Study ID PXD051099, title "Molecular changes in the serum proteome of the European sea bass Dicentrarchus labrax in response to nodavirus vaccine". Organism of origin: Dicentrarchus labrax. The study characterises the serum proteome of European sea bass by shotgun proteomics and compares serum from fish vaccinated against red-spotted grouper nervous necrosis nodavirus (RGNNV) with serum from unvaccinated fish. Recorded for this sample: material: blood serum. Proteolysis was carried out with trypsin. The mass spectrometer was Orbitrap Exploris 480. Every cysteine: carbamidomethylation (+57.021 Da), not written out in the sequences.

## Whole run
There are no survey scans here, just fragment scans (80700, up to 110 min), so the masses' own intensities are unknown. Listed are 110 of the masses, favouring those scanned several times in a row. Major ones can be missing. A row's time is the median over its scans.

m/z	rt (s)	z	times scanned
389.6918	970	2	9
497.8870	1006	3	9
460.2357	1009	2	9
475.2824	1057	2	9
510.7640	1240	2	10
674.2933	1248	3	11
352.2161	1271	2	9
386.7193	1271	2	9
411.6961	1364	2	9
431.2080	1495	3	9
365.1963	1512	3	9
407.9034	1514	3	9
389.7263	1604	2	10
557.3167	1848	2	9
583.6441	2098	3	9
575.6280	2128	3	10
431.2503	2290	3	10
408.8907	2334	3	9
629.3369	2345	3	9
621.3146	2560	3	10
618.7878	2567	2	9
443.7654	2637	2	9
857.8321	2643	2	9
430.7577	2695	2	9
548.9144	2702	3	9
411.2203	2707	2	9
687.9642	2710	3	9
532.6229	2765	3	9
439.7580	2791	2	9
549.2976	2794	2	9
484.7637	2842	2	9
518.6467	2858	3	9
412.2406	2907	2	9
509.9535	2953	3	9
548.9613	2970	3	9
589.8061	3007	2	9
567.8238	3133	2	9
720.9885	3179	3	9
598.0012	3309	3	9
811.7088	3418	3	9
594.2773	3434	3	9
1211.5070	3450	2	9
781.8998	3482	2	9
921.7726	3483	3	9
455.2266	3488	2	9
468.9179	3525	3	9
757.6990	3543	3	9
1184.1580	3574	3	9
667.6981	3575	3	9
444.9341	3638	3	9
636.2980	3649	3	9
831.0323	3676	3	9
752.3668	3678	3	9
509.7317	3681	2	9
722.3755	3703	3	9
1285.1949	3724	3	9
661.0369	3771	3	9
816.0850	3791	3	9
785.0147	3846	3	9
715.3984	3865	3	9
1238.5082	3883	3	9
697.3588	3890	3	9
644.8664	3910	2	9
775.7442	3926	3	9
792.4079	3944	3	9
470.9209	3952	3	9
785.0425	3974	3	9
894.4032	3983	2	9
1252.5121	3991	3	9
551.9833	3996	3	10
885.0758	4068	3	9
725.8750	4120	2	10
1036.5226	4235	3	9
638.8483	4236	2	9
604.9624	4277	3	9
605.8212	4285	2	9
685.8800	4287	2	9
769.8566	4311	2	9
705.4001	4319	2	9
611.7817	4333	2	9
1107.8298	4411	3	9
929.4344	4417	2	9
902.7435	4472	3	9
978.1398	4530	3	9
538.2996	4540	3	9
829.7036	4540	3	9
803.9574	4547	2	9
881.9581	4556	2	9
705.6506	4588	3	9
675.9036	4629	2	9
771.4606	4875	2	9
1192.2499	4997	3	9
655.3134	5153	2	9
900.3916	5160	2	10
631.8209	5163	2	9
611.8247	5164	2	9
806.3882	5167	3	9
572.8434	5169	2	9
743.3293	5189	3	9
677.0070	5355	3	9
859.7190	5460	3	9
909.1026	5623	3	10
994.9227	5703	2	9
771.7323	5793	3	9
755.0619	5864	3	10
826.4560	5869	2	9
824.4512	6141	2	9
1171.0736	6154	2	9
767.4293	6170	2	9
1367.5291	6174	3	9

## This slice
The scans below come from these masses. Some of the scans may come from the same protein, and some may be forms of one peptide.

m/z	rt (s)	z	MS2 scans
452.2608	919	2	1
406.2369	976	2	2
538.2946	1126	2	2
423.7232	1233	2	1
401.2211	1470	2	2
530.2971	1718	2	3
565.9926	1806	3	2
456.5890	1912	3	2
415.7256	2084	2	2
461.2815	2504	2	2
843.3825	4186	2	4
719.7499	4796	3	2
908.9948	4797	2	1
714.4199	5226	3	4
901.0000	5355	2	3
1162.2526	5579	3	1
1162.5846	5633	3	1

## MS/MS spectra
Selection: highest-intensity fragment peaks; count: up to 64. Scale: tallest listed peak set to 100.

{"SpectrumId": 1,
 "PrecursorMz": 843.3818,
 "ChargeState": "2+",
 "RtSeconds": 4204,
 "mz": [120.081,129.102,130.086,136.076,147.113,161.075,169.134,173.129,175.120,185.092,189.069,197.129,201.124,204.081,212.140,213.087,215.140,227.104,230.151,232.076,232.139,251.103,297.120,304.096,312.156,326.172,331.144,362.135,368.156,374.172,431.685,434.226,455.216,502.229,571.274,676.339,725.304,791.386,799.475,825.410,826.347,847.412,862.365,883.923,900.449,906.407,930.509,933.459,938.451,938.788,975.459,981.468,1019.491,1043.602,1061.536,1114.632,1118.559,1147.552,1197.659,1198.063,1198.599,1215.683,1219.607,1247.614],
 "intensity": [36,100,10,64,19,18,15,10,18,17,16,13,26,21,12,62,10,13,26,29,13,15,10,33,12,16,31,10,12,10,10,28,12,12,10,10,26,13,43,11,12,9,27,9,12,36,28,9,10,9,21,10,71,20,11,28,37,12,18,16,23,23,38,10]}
Likeliest peptide: GMDYTVIDDEISAEK
ID confidence: very high, 99%
Lower-ranked matches: none found
Ions assigned: y1-18 = 129.10, y1-17 = 130.09, imm. Y = 136.08, y1 = 147.11, a2 = 161.08, b2 = 189.07, b3 = 304.10, y4 = 434.23, y7 = 791.39, y8 = 906.41, y9 = 1019.49, y10 = 1118.56, y11 = 1219.61

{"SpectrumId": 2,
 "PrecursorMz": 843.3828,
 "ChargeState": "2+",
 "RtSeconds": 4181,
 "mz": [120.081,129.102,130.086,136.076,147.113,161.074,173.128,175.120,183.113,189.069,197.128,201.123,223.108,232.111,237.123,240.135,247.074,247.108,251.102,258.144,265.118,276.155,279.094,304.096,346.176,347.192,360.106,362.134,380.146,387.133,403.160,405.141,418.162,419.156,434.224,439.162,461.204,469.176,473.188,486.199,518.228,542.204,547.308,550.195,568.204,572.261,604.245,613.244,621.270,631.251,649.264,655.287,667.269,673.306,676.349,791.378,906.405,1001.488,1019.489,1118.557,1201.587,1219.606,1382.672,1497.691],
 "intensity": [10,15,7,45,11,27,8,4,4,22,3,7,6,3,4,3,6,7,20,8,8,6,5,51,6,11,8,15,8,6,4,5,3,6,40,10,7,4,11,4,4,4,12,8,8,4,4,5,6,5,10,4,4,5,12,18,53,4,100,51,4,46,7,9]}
Same precursor as scan 1 and at about the same time. Recurring here: scan 1's b3, y1, y4, y7, y8, y9, y10 and y11.
Likeliest peptide: GMDYTVIDDEISAEK
ID confidence: very high, 99%
Lower-ranked matches: none found
Ions assigned: y1-18 = 129.10, y1-17 = 130.09, imm. Y = 136.08, y1 = 147.11, a2 = 161.07, int TV-28 = 173.13, int TV-18 = 183.11, b2 = 189.07, int TV = 201.12, int YT-28 = 237.12, int MD = 247.07, int YT-18 = 247.11, y2-18 = 258.14, int YT = 265.12, y2 = 276.16, b3 = 304.10, y3 = 347.19, int DDE = 360.11, int DYT-18 = 362.13, int DYT = 380.15, y4 = 434.22, int IDDE = 473.19, y5 = 547.31, b5-18 = 550.20, b5 = 568.20, b6-18 = 649.26, b6 = 667.27, y6 = 676.35, y7 = 791.38, y8 = 906.41, y9 = 1019.49, y10 = 1118.56, y11-18 = 1201.59, y11 = 1219.61, y12 = 1382.67, y13 = 1497.69

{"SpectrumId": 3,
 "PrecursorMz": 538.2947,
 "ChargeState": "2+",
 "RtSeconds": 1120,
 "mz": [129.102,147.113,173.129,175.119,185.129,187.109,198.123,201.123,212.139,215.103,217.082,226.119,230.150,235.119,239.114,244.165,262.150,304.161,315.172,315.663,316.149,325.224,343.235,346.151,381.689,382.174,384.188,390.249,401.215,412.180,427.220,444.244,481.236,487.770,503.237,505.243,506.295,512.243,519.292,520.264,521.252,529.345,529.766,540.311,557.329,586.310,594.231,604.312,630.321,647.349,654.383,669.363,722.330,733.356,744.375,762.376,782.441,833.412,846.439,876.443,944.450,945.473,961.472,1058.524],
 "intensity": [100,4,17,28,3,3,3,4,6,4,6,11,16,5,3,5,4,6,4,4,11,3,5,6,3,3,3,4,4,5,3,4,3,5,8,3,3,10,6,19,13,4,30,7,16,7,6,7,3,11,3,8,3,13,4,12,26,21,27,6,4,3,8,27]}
Likeliest peptide: TKLEVNM(+15.99)PK
ID confidence: very high, 99%
Lower-ranked matches: none found
Ions assigned: y1-18 = 129.10, y1 = 147.11, b2-18 = 212.14, b2 = 230.15, y2 = 244.17, b3-18 = 325.22, b3 = 343.24, y8(2+) = 487.77, y4 = 505.24, prec-64(2+) = 506.30, y5-64 = 540.31, y5 = 604.31, y6 = 733.36, y7-64 = 782.44, y7 = 846.44

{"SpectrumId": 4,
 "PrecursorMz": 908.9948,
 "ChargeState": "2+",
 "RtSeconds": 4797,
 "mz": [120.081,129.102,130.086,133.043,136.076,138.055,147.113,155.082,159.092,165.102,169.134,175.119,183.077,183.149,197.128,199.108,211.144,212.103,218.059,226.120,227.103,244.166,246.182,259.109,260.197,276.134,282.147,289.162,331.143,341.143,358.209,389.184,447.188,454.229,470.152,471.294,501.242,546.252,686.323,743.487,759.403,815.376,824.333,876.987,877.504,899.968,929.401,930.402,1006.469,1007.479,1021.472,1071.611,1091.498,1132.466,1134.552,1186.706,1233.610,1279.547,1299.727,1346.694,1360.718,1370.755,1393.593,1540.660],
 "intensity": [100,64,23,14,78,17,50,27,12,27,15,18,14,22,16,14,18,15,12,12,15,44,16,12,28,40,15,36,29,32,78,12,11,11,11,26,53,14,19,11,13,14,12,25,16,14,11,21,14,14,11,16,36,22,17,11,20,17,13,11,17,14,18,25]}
Likeliest peptide: LPYQEGVSM(+15.99)LIVLPNK
ID confidence: high, 90%
Lower-ranked matches: none found
Ions assigned: y1-18 = 129.10, y1-17 = 130.09, imm. Y = 136.08, y1 = 147.11, a2 = 183.15, b2 = 211.14, y3 = 358.21, int PYQ = 389.18, y4 = 471.29, b9 = 1021.47, b10 = 1134.55, b12 = 1346.69

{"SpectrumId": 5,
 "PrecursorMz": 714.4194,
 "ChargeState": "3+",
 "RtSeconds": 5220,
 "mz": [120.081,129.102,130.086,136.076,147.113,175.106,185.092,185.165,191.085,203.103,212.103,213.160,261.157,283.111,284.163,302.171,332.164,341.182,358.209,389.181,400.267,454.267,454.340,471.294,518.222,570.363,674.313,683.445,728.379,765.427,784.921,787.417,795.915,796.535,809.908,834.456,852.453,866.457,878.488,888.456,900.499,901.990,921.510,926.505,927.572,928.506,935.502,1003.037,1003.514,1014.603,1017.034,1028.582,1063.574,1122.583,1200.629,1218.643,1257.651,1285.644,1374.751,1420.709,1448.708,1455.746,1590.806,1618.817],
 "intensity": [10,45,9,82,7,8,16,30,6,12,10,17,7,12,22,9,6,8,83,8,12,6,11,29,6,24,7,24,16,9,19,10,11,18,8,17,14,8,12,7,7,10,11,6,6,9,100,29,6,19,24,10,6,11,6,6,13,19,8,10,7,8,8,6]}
Against scan 4, this peptide measures about 324.26 Da heavier. Recurring here: that scan's y1, y3 and y4.
Likeliest peptide: VLKLPYQEGVSMLIVLPNK
ID confidence: very high, 99%
Lower-ranked matches: none found
Ions assigned: y1-18 = 129.10, y1-17 = 130.09, imm. Y = 136.08, y1 = 147.11, a2 = 185.17, b2 = 213.16, y2 = 261.16, int SML = 332.16, y3-17 = 341.18, y3 = 358.21, int PYQ = 389.18, y4-17 = 454.27, b4 = 454.34, y4 = 471.29, int PYQE = 518.22, y5 = 570.36, int PYQEGV = 674.31, y6 = 683.45, y14-17(2+) = 787.42, y7 = 796.54, y8 = 927.57, y9 = 1014.60, b9 = 1028.58

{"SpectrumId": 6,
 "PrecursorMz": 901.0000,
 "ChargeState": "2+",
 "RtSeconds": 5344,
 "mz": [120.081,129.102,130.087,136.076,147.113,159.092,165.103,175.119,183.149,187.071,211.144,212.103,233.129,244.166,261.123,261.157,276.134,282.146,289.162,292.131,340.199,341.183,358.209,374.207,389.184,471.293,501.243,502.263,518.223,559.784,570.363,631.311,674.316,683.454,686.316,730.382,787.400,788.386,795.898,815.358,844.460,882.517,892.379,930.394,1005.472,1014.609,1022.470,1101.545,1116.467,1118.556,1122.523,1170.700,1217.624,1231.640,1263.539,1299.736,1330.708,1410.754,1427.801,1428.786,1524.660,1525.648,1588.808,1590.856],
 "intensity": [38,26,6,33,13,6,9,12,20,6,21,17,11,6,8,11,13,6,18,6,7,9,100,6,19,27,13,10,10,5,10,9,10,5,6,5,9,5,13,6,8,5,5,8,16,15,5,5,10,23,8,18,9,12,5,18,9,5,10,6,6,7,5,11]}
Compared with scan 4, this peptide measures about 15.99 Da lighter. Shared peaks include that scan's b2, y1, y3 and y4. Shifted by that mass: scan 4's b9 to 1005.47, b10 to 1118.56, b12 to 1330.71.
Likeliest peptide: LPYQEGVSMLIVLPNK
ID confidence: very high, 99%
Lower-ranked matches: none found
Ions assigned: y1-18 = 129.10, y1-17 = 130.09, imm. Y = 136.08, y1 = 147.11, a2 = 183.15, int EG = 187.07, b2 = 211.14, int PN = 212.10, int PY-28 = 233.13, int PY = 261.12, y2 = 261.16, int YQ = 292.13, y3-18 = 340.20, y3-17 = 341.18, y3 = 358.21, b3 = 374.21, int PYQ = 389.18, y4 = 471.29, b4 = 502.26, int PYQE = 518.22, y5 = 570.36, b5 = 631.31, int PYQEGV = 674.32, b7 = 787.40, y15(2+) = 844.46, b9 = 1005.47, y9 = 1014.61, b10 = 1118.56, y11 = 1170.70, b11 = 1231.64, y12 = 1299.74, b12 = 1330.71, y13 = 1427.80, y14 = 1590.86
Apparently also in the isolation window: FQFNFWDEGQPDNR [z=2] - y1 = 175.12, b2 = 276.13, y2 = 289.16, y4 = 501.24, y8 = 930.39, y9 = 1116.47, y10 = 1263.54, y12 = 1524.66

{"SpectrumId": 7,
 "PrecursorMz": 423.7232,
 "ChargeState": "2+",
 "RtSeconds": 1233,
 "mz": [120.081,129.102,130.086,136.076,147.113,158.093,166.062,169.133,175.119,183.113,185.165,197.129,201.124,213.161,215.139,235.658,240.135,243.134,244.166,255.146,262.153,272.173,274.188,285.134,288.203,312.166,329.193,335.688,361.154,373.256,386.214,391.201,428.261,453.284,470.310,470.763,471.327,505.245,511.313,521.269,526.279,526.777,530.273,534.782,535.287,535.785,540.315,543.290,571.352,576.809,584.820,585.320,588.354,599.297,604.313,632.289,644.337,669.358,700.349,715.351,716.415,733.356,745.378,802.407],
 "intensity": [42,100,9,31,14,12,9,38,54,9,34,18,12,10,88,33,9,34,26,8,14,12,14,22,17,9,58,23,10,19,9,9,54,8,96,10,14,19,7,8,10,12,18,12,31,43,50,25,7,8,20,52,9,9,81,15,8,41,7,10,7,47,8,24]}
Compared with scan 3, the neutral mass is about 229.14 Da lighter. The peaks in common include scan 3's y1, y2, y4, y5 and y6.
Likeliest peptide: LEVNM(+15.99)PK
ID confidence: very high, 99%
Lower-ranked matches: none found
Ions assigned: y1-18 = 129.10, y1-17 = 130.09, y1 = 147.11, a2 = 215.14, b2 = 243.13, y2 = 244.17, int VNM(+15.99) = 361.15, y3 = 391.20, y4 = 505.25, y5-64 = 540.32, y5 = 604.31, y6-64 = 669.36, y6-18 = 715.35, y6 = 733.36
Apparently also in the isolation window: VIKEGTTDVGPR [z=3] - y1 = 175.12, b2 = 213.16, y2 = 272.17, y3 = 329.19, y4 = 428.26, y5 = 543.29, y6 = 644.34, y8 = 802.41

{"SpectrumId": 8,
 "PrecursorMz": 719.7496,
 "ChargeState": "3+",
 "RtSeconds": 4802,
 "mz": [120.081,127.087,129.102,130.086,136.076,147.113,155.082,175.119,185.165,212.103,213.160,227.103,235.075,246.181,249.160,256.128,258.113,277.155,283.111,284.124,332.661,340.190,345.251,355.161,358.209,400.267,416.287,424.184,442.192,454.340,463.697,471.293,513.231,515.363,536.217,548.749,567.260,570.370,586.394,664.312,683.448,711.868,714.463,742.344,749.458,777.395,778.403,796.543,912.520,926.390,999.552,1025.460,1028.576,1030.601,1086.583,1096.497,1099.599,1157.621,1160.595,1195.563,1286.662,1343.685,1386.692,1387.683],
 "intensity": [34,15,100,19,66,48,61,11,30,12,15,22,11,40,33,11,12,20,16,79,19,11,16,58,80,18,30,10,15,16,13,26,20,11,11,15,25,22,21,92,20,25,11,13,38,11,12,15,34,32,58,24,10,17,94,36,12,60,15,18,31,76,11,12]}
Relative to scan 5, the neutral mass is about 15.99 Da heavier. Shared peaks include that scan's b4, b9, y1, y3, y4, y5, y6 and y7. Shifted by that mass: scan 5's y9 to 1030.60.
Likeliest peptide: VLKLPYQEGVSM(+15.99)LIVLPNK
ID confidence: very high, 99%
Lower-ranked matches: none found
Ions assigned: y1-18 = 129.10, y1-17 = 130.09, imm. Y = 136.08, y1 = 147.11, a2 = 185.17, b2 = 213.16, y3 = 358.21, b4 = 454.34, y4 = 471.29, y5 = 570.37, y6 = 683.45, b6 = 714.46, y7 = 796.54, b9 = 1028.58, y9 = 1030.60

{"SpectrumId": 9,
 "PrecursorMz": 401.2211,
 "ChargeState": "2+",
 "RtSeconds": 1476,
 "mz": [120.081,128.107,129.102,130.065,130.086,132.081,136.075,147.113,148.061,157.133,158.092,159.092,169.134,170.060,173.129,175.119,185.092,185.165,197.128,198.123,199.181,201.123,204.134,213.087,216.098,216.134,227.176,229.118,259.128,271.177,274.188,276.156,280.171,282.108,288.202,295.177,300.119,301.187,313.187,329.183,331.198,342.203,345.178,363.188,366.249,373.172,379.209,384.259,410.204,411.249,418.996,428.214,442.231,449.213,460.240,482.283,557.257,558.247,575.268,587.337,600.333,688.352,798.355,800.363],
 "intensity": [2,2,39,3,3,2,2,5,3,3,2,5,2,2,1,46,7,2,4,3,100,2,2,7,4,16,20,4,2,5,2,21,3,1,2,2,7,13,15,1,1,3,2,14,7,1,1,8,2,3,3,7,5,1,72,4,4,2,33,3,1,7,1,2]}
Likeliest peptide: LIDPSKE
ID confidence: very high, 99%
Lower-ranked matches: none found
Ions assigned: y1 = 148.06, int PS = 185.09, int SK-18 = 198.12, a2 = 199.18, int ID-28 = 201.12, int DP = 213.09, int SK = 216.13, b2 = 227.18, int ID = 229.12, y2-17 = 259.13, y2 = 276.16, int DPS-18 = 282.11, int PSK-18 = 295.18, int DPS = 300.12, int PSK = 313.19, b3 = 342.20, y3-18 = 345.18, y3 = 363.19, int DPSK = 428.21, y4-18 = 442.23, y4 = 460.24, y5-18 = 557.26, y5 = 575.27, y6 = 688.35

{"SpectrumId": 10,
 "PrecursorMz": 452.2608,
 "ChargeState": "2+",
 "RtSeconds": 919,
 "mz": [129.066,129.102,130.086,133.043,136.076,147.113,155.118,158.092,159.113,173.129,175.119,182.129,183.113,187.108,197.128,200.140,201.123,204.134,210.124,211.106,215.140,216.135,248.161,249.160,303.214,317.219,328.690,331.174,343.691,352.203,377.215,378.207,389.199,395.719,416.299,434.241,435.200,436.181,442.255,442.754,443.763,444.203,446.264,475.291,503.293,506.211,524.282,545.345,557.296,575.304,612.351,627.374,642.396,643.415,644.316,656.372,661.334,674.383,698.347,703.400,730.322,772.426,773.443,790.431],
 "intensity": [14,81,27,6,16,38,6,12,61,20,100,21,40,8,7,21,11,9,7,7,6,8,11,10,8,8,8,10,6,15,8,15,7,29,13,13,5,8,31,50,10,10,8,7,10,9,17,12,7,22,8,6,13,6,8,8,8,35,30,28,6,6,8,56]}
Likeliest peptide: LSKEEGLK
ID confidence: very high, 99%
Lower-ranked matches: none found
Ions assigned: y1-18 = 129.10, y1-17 = 130.09, y1 = 147.11, a2 = 173.13, b2-18 = 183.11, b2 = 201.12, y3 = 317.22, y6-17(2+) = 343.69, y6(2+) = 352.20, y7(2+) = 395.72, y4 = 446.26, y5-18 = 557.30, y5 = 575.30, y6 = 703.40, y7-18 = 772.43, y7 = 790.43

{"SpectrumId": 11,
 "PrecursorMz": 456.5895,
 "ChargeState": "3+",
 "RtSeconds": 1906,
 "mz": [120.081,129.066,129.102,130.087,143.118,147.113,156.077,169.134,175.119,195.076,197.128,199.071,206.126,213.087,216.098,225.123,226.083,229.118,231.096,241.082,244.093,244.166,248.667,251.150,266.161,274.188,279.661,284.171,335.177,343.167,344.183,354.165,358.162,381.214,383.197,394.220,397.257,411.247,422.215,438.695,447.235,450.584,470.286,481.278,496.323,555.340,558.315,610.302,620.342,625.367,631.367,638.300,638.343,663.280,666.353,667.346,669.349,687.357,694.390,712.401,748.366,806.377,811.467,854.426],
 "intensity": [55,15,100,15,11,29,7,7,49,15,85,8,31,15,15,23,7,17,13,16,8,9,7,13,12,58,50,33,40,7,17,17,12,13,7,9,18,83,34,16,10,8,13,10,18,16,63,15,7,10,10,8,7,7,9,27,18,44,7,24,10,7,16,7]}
Likeliest peptide: EEGLKVSEVLHK
ID confidence: very high, 99%
Lower-ranked matches: none found
Ions assigned: y1-18 = 129.10, y1-17 = 130.09, y1 = 147.11, a2 = 231.10, b2-18 = 241.08, y4(2+) = 248.67, y2-18 = 266.16, y2 = 284.17, y3 = 397.26, prec-18(3+) = 450.58, y8(2+) = 470.29, y4 = 496.32, y10(2+) = 555.34, y5 = 625.37, y6-18 = 694.39, y6 = 712.40, y7 = 811.47, b8-18 = 854.43

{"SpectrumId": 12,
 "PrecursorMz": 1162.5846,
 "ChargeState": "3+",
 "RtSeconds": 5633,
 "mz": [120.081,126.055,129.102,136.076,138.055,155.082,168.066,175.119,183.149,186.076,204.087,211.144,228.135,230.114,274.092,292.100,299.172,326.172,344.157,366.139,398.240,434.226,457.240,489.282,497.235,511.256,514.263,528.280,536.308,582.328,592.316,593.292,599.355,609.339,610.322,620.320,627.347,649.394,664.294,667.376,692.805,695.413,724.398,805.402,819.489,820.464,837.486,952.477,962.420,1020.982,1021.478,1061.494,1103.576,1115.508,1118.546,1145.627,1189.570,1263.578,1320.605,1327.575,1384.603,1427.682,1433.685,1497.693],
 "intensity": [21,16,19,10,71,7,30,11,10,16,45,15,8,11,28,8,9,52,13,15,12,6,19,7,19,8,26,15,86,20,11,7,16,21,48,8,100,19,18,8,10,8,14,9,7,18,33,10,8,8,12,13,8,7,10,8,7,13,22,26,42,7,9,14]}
Likeliest peptide: LPYQEGVSMLIVLPNKGM(+15.99)DYTVIDDEISAEK at M+2
ID confidence: low, 40%
Lower-ranked matches: LPYQEGVSM(+15.99)LIVLPNKGMDYTVIDDEISAEK at M+2 [very low, 10%]
Ions assigned (first sequence): y1-18 = 129.10, imm. Y = 136.08, a2 = 183.15, b2 = 211.14, y4 = 434.23, y18(2+) = 1020.98, y18(2+) M+1 = 1021.48, b10 = 1118.55, y13 = 1497.69

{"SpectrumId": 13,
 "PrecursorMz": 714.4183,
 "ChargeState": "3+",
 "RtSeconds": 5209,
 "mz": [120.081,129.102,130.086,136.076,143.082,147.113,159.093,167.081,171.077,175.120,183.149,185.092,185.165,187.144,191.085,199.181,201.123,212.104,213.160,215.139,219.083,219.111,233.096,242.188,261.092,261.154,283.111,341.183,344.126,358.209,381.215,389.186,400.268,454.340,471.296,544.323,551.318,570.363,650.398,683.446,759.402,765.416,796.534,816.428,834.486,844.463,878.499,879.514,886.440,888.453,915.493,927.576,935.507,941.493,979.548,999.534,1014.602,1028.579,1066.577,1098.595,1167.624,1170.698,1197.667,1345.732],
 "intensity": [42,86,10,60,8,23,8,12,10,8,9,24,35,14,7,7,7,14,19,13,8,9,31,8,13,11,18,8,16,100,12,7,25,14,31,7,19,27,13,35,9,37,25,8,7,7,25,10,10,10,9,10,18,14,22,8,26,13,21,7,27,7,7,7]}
The same precursor as scan 5 and at about the same time. Recurring here: scan 5's y2, y3, y4, y5, y6, y7, y8 and y9.
Likeliest peptide: VLKLPYQEGVSMLIVLPNK
ID confidence: very high, 99%
Lower-ranked matches: none found
Ions assigned: y1-18 = 129.10, y1-17 = 130.09, imm. Y = 136.08, y1 = 147.11, a2 = 185.17, int SM-28 = 191.09, int PN = 212.10, b2 = 213.16, int SM = 219.08, int LK = 242.19, y2 = 261.15, y3-17 = 341.18, y3 = 358.21, int PYQ = 389.19, b4 = 454.34, y4 = 471.30, y5 = 570.36, y6 = 683.45, y7 = 796.53, y15(2+) = 844.46, y8 = 927.58, y9 = 1014.60, b9 = 1028.58, y11 = 1170.70, b11-17 = 1197.67, b12 = 1345.73
Apparently also in the isolation window: EMTSTIDVGLSFK [z=2] - b2 = 261.09, y3 = 381.22, y5 = 551.32, y7 = 765.42, y8 = 878.50, y9 = 979.55, y10 = 1066.58, y11 = 1167.62

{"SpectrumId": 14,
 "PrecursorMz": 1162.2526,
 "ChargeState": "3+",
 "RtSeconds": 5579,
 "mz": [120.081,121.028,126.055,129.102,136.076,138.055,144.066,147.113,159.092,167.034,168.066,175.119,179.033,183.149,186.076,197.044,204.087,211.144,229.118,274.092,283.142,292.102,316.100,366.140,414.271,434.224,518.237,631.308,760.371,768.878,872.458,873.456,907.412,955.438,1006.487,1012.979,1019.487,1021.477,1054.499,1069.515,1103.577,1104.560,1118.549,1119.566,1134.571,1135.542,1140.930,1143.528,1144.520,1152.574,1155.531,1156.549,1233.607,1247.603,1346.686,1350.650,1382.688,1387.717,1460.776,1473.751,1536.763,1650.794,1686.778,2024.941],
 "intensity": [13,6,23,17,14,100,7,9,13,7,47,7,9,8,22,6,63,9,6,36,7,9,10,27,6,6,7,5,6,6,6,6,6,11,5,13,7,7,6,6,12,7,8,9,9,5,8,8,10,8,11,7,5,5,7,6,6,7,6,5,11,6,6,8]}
Likeliest peptide: LPYQEGVSM(+15.99)LIVLPNKGMDYTVIDDEISAEK at M+1
ID confidence: high, 90%
Lower-ranked matches: none found
Ions assigned: y1-18 = 129.10, imm. Y = 136.08, y1 = 147.11, a2 = 183.15, b2 = 211.14, y4 = 434.22, b5 = 631.31, y16(2+) = 907.41, y17-18(2+) = 955.44, y18(2+) = 1012.98, y9 = 1019.49, b9 = 1021.48, y19(2+) = 1069.52, y10 = 1118.55, b12 = 1346.69, y12 = 1382.69, y18 = 2024.94

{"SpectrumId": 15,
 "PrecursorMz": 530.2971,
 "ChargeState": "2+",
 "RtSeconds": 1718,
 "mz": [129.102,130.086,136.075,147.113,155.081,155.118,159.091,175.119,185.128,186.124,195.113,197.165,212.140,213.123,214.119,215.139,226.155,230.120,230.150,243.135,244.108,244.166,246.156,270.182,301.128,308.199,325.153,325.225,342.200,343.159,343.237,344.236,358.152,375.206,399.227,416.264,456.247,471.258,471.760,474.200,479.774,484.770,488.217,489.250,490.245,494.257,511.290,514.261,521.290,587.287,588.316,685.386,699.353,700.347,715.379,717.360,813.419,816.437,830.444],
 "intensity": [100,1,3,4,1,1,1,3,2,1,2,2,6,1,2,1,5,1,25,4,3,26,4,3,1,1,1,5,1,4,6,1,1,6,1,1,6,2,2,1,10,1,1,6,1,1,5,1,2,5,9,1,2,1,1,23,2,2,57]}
Against scan 3, the neutral mass is about 16.00 Da lighter. Shared peaks include that scan's b2, b3, y1 and y2. Shifted by that mass, divided by the ion's charge: that scan's y4 to 489.25, y5 to 588.32, y6 to 717.36, y7 to 830.44, y8(2+) to 479.77.
Likeliest peptide: TKLEVNMPK
ID confidence: very high, 99%
Lower-ranked matches: none found
Ions assigned: y1-18 = 129.10, y1-17 = 130.09, y1 = 147.11, int VN-28 = 186.12, b2-18 = 212.14, b2-17 = 213.12, int VN = 214.12, int LE-28 = 215.14, y2-18 = 226.16, b2 = 230.15, int LE = 243.14, y2 = 244.17, int EVN-18 = 325.15, b3-18 = 325.23, int LEV = 342.20, int EVN = 343.16, b3 = 343.24, y3 = 375.21, int LEVN = 456.25, y8-17(2+) = 471.26, y8-17(2+) M+1 = 471.76, int EVNM = 474.20, y8(2+) = 479.77, y4 = 489.25, prec-18(2+) = 521.29, y5 = 588.32, b6 = 685.39, y6-18 = 699.35, y6 = 717.36, y7-17 = 813.42, y7 = 830.44

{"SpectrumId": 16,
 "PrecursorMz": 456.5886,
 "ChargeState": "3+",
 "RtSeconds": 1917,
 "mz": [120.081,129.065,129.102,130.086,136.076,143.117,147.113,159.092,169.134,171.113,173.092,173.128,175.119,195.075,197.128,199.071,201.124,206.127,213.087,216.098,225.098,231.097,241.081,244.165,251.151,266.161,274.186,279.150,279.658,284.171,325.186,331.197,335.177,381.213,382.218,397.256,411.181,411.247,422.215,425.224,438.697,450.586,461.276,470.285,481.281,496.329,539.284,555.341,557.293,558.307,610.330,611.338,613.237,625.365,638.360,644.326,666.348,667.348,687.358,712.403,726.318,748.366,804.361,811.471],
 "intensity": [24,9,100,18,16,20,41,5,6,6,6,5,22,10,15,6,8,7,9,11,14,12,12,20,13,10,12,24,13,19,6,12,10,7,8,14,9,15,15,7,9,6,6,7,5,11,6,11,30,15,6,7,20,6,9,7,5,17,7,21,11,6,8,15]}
The same precursor as scan 11 and at about the same time. The peaks in common include that scan's y2, y3, y4, y5, y6, y7, y8(2+) and y10(2+).
Likeliest peptide: EEGLKVSEVLHK
ID confidence: very high, 99%
Lower-ranked matches: none found
Ions assigned: y1-18 = 129.10, y1-17 = 130.09, y1 = 147.11, a2 = 231.10, b2-18 = 241.08, y2-18 = 266.16, b5(2+) = 279.15, y2 = 284.17, y3 = 397.26, b4-18 = 411.18, prec-18(3+) = 450.59, y8-18(2+) = 461.28, y8(2+) = 470.29, y4 = 496.33, b5-18 = 539.28, y10(2+) = 555.34, b5 = 557.29, b11(2+) = 611.34, y5 = 625.37, b6-18 = 638.36, y6 = 712.40, y7 = 811.47

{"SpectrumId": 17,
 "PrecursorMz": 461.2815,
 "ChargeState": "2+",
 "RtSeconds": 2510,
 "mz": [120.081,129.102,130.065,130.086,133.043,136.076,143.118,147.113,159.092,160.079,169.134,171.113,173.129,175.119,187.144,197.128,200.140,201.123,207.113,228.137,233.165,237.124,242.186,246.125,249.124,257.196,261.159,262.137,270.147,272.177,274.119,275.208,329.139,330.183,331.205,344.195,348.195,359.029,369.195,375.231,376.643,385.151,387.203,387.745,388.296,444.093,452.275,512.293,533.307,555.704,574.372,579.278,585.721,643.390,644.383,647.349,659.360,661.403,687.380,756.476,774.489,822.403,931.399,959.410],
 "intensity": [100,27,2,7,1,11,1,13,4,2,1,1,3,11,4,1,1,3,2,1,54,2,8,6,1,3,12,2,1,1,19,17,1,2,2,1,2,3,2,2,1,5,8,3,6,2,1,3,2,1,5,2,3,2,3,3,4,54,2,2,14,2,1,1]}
Likeliest peptide: FLSWIKK
ID confidence: very high, 99%
Lower-ranked matches: none found
Ions assigned: imm. F = 120.08, y1-18 = 129.10, y1-17 = 130.09, y1 = 147.11, imm. W = 159.09, int LS-28 = 173.13, int LS = 201.12, a2 = 233.17, int IK = 242.19, int SW-28 = 246.13, y2-18 = 257.20, b2 = 261.16, int SW = 274.12, y2 = 275.21, b3-18 = 330.18, y5(2+) = 331.21, b3 = 348.20, int LSW-18 = 369.20, int LSW = 387.20, y6(2+) = 387.75, y3 = 388.30, prec-18(2+) = 452.28, y4 = 574.37, y5-18 = 643.39, y5-17 = 644.38, b5 = 647.35, y5 = 661.40, y6-18 = 756.48, y6 = 774.49

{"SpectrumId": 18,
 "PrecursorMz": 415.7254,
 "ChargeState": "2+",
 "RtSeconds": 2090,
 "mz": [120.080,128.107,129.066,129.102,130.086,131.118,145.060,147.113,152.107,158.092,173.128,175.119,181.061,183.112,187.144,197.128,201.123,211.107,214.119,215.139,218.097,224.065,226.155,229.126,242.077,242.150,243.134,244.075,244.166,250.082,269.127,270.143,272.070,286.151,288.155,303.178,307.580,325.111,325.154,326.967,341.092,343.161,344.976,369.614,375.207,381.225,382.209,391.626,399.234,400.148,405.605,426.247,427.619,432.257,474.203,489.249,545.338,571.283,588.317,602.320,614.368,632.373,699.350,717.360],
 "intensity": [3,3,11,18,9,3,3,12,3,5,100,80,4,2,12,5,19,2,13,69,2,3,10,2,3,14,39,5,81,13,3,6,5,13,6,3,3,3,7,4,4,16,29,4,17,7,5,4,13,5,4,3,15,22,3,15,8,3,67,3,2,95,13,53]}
Against scan 7, the neutral mass is about 16.00 Da lighter. The peaks in common include that scan's b2, y1 and y2. Shifted by that mass: that scan's y3 to 375.21, y4 to 489.25, y5 to 588.32, y6 to 717.36.
Likeliest peptide: LEVNMPK
ID confidence: very high, 99%
Lower-ranked matches: none found
Ions assigned: y1-18 = 129.10, y1-17 = 130.09, y1 = 147.11, a2 = 215.14, y2-18 = 226.16, b2 = 243.13, y2 = 244.17, y5-17(2+) = 286.15, int EVN = 343.16, y3 = 375.21, int EVNM = 474.20, y4 = 489.25, y5 = 588.32, y6-18 = 699.35, y6 = 717.36

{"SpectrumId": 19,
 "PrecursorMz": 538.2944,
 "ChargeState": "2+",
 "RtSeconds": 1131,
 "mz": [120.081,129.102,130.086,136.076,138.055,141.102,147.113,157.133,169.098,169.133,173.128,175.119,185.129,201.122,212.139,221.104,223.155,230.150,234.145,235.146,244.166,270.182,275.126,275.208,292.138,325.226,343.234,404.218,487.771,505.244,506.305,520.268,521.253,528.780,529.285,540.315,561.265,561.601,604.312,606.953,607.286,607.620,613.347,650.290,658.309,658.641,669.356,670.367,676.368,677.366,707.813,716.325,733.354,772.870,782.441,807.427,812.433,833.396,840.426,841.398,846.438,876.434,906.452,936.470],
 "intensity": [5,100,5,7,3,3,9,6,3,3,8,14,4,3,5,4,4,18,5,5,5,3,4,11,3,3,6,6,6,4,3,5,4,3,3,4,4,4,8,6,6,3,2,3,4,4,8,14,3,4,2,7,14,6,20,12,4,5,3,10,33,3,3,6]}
Same precursor as scan 3 and at about the same time. Shared peaks include that scan's b3, y1, y2, y4, y5, y6, y7 and y8(2+).
Likeliest peptide: TKLEVNM(+15.99)PK
ID confidence: very high, 99%
Lower-ranked matches: none found
Ions assigned: y1-18 = 129.10, y1-17 = 130.09, y1 = 147.11, b2-18 = 212.14, b2 = 230.15, y2 = 244.17, b3-18 = 325.23, b3 = 343.23, y8(2+) = 487.77, y4 = 505.24, prec-18(2+) = 529.29, y5-64 = 540.32, y5 = 604.31, y6-64 = 669.36, y6-17 = 716.33, y6 = 733.35, y7-64 = 782.44, y7 = 846.44

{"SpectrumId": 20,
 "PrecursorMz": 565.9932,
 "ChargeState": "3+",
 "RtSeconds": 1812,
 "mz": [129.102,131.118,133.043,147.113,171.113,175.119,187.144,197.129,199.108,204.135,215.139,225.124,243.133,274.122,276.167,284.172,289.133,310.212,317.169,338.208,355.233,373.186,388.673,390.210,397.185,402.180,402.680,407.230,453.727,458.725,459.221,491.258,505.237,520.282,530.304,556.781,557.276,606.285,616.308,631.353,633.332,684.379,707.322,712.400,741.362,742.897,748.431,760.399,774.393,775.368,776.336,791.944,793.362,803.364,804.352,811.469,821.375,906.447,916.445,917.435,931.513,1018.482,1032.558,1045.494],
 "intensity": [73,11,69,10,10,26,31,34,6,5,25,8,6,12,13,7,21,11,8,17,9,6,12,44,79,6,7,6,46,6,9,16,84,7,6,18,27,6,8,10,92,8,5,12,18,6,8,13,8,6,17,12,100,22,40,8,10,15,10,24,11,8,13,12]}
Against scan 11, this peptide measures about 328.21 Da heavier. Shared peaks include that scan's y1, y2, y6 and y7.
Likeliest peptide: LSKEEGLKVSEVLHK
ID confidence: high, 90%
Lower-ranked matches: none found
Ions assigned: y1-18 = 129.10, y1 = 147.11, y2 = 284.17, y12(2+) = 684.38, y6 = 712.40, y13(2+) = 748.43, y14(2+) = 791.94, y7 = 811.47

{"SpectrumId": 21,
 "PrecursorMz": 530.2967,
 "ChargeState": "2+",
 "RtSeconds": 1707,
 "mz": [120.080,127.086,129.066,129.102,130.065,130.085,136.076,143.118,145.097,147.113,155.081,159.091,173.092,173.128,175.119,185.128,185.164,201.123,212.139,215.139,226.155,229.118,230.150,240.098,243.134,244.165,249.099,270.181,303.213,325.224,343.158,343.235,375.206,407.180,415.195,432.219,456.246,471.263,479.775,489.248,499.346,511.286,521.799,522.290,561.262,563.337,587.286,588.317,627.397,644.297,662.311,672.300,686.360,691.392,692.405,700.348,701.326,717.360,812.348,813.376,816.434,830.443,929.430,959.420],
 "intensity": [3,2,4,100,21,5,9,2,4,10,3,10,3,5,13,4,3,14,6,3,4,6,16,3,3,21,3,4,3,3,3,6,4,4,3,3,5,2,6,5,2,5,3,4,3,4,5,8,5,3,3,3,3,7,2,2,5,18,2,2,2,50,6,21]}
The same precursor as scan 15 and at about the same time. The peaks in common include that scan's y1, y2, y3, y4, y5, y6, y7 and y8(2+).
Likeliest peptide: TKLEVNMPK
ID confidence: very high, 99%
Lower-ranked matches: none found
Ions assigned: y1-18 = 129.10, y1-17 = 130.09, y1 = 147.11, b2-18 = 212.14, y2-18 = 226.16, b2 = 230.15, y2 = 244.17, b3-18 = 325.22, int EVN = 343.16, b3 = 343.24, y3 = 375.21, int LEVN = 456.25, y8-17(2+) = 471.26, y8(2+) = 479.78, y4 = 489.25, y5 = 588.32, y6 = 717.36, b7 = 816.43, y7 = 830.44

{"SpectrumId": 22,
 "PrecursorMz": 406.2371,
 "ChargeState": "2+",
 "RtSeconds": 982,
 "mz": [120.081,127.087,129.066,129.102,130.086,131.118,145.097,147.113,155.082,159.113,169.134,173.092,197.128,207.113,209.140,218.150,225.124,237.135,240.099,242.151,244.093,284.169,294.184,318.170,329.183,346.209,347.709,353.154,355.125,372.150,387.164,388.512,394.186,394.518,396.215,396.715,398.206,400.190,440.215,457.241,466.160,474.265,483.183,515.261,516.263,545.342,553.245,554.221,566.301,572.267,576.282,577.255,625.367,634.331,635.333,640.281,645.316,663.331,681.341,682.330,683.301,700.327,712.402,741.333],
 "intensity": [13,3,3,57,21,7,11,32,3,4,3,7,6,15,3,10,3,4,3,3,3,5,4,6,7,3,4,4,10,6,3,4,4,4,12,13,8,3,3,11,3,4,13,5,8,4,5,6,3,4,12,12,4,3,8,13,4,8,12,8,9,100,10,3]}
Against scan 16, the neutral mass is about 556.28 Da lighter. Recurring here: that scan's y1, y2, y5 and y6.
Likeliest peptide: VSEVLHK
ID confidence: high, 90%
Lower-ranked matches: none found
Ions assigned: y1-18 = 129.10, y1-17 = 130.09, y1 = 147.11, a2 = 159.11, y2 = 284.17, y5 = 625.37, y6 = 712.40

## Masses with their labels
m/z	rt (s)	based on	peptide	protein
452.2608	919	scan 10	LSKEEGLK	serpina10b
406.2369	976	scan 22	VSEVLHK	serpina10b
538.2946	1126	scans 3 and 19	TKLEVNM(+15.99)PK	serpina10b
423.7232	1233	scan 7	LEVNM(+15.99)PK	serpina10b
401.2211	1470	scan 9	LIDPSKE	serpina10b
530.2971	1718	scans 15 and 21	TKLEVNMPK	serpina10b
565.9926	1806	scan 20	LSKEEGLKVSEVLHK	serpina10b
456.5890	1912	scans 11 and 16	EEGLKVSEVLHK	serpina10b
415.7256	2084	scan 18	LEVNMPK	serpina10b
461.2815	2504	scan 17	FLSWIKK	serpina10b
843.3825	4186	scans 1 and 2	GMDYTVIDDEISAEK	serpina10b
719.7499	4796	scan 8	VLKLPYQEGVSM(+15.99)LIVLPNK	serpina10b
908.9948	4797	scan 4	LPYQEGVSM(+15.99)LIVLPNK	serpina10b
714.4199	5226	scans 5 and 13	VLKLPYQEGVSMLIVLPNK	serpina10b
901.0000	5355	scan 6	LPYQEGVSMLIVLPNK	serpina10b
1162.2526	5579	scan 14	LPYQEGVSM(+15.99)LIVLPNKGMDYTVIDDEISAEK at M+1	serpina10b
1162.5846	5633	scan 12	LPYQEGVSMLIVLPNKGM(+15.99)DYTVIDDEISAEK at M+2 (only a guess)	serpina10b, if the peptide is right

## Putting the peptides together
- Scans 1, 2, 3, 4, 5, 6, 7, 8, 9, 10, 11, 13, 14, 15, 16, 17, 18, 19, 20, 21 and 22: 12 peptides of Serpin peptidase inhibitor, clade A (alpha-1 antiproteinase, antitrypsin), member 10b (serpina10b, A0A8C4EM21). These scans cover residues 272-312, 316-324, 355-369 and 422-428 of its 428 residues. Scan 12 may belong here too.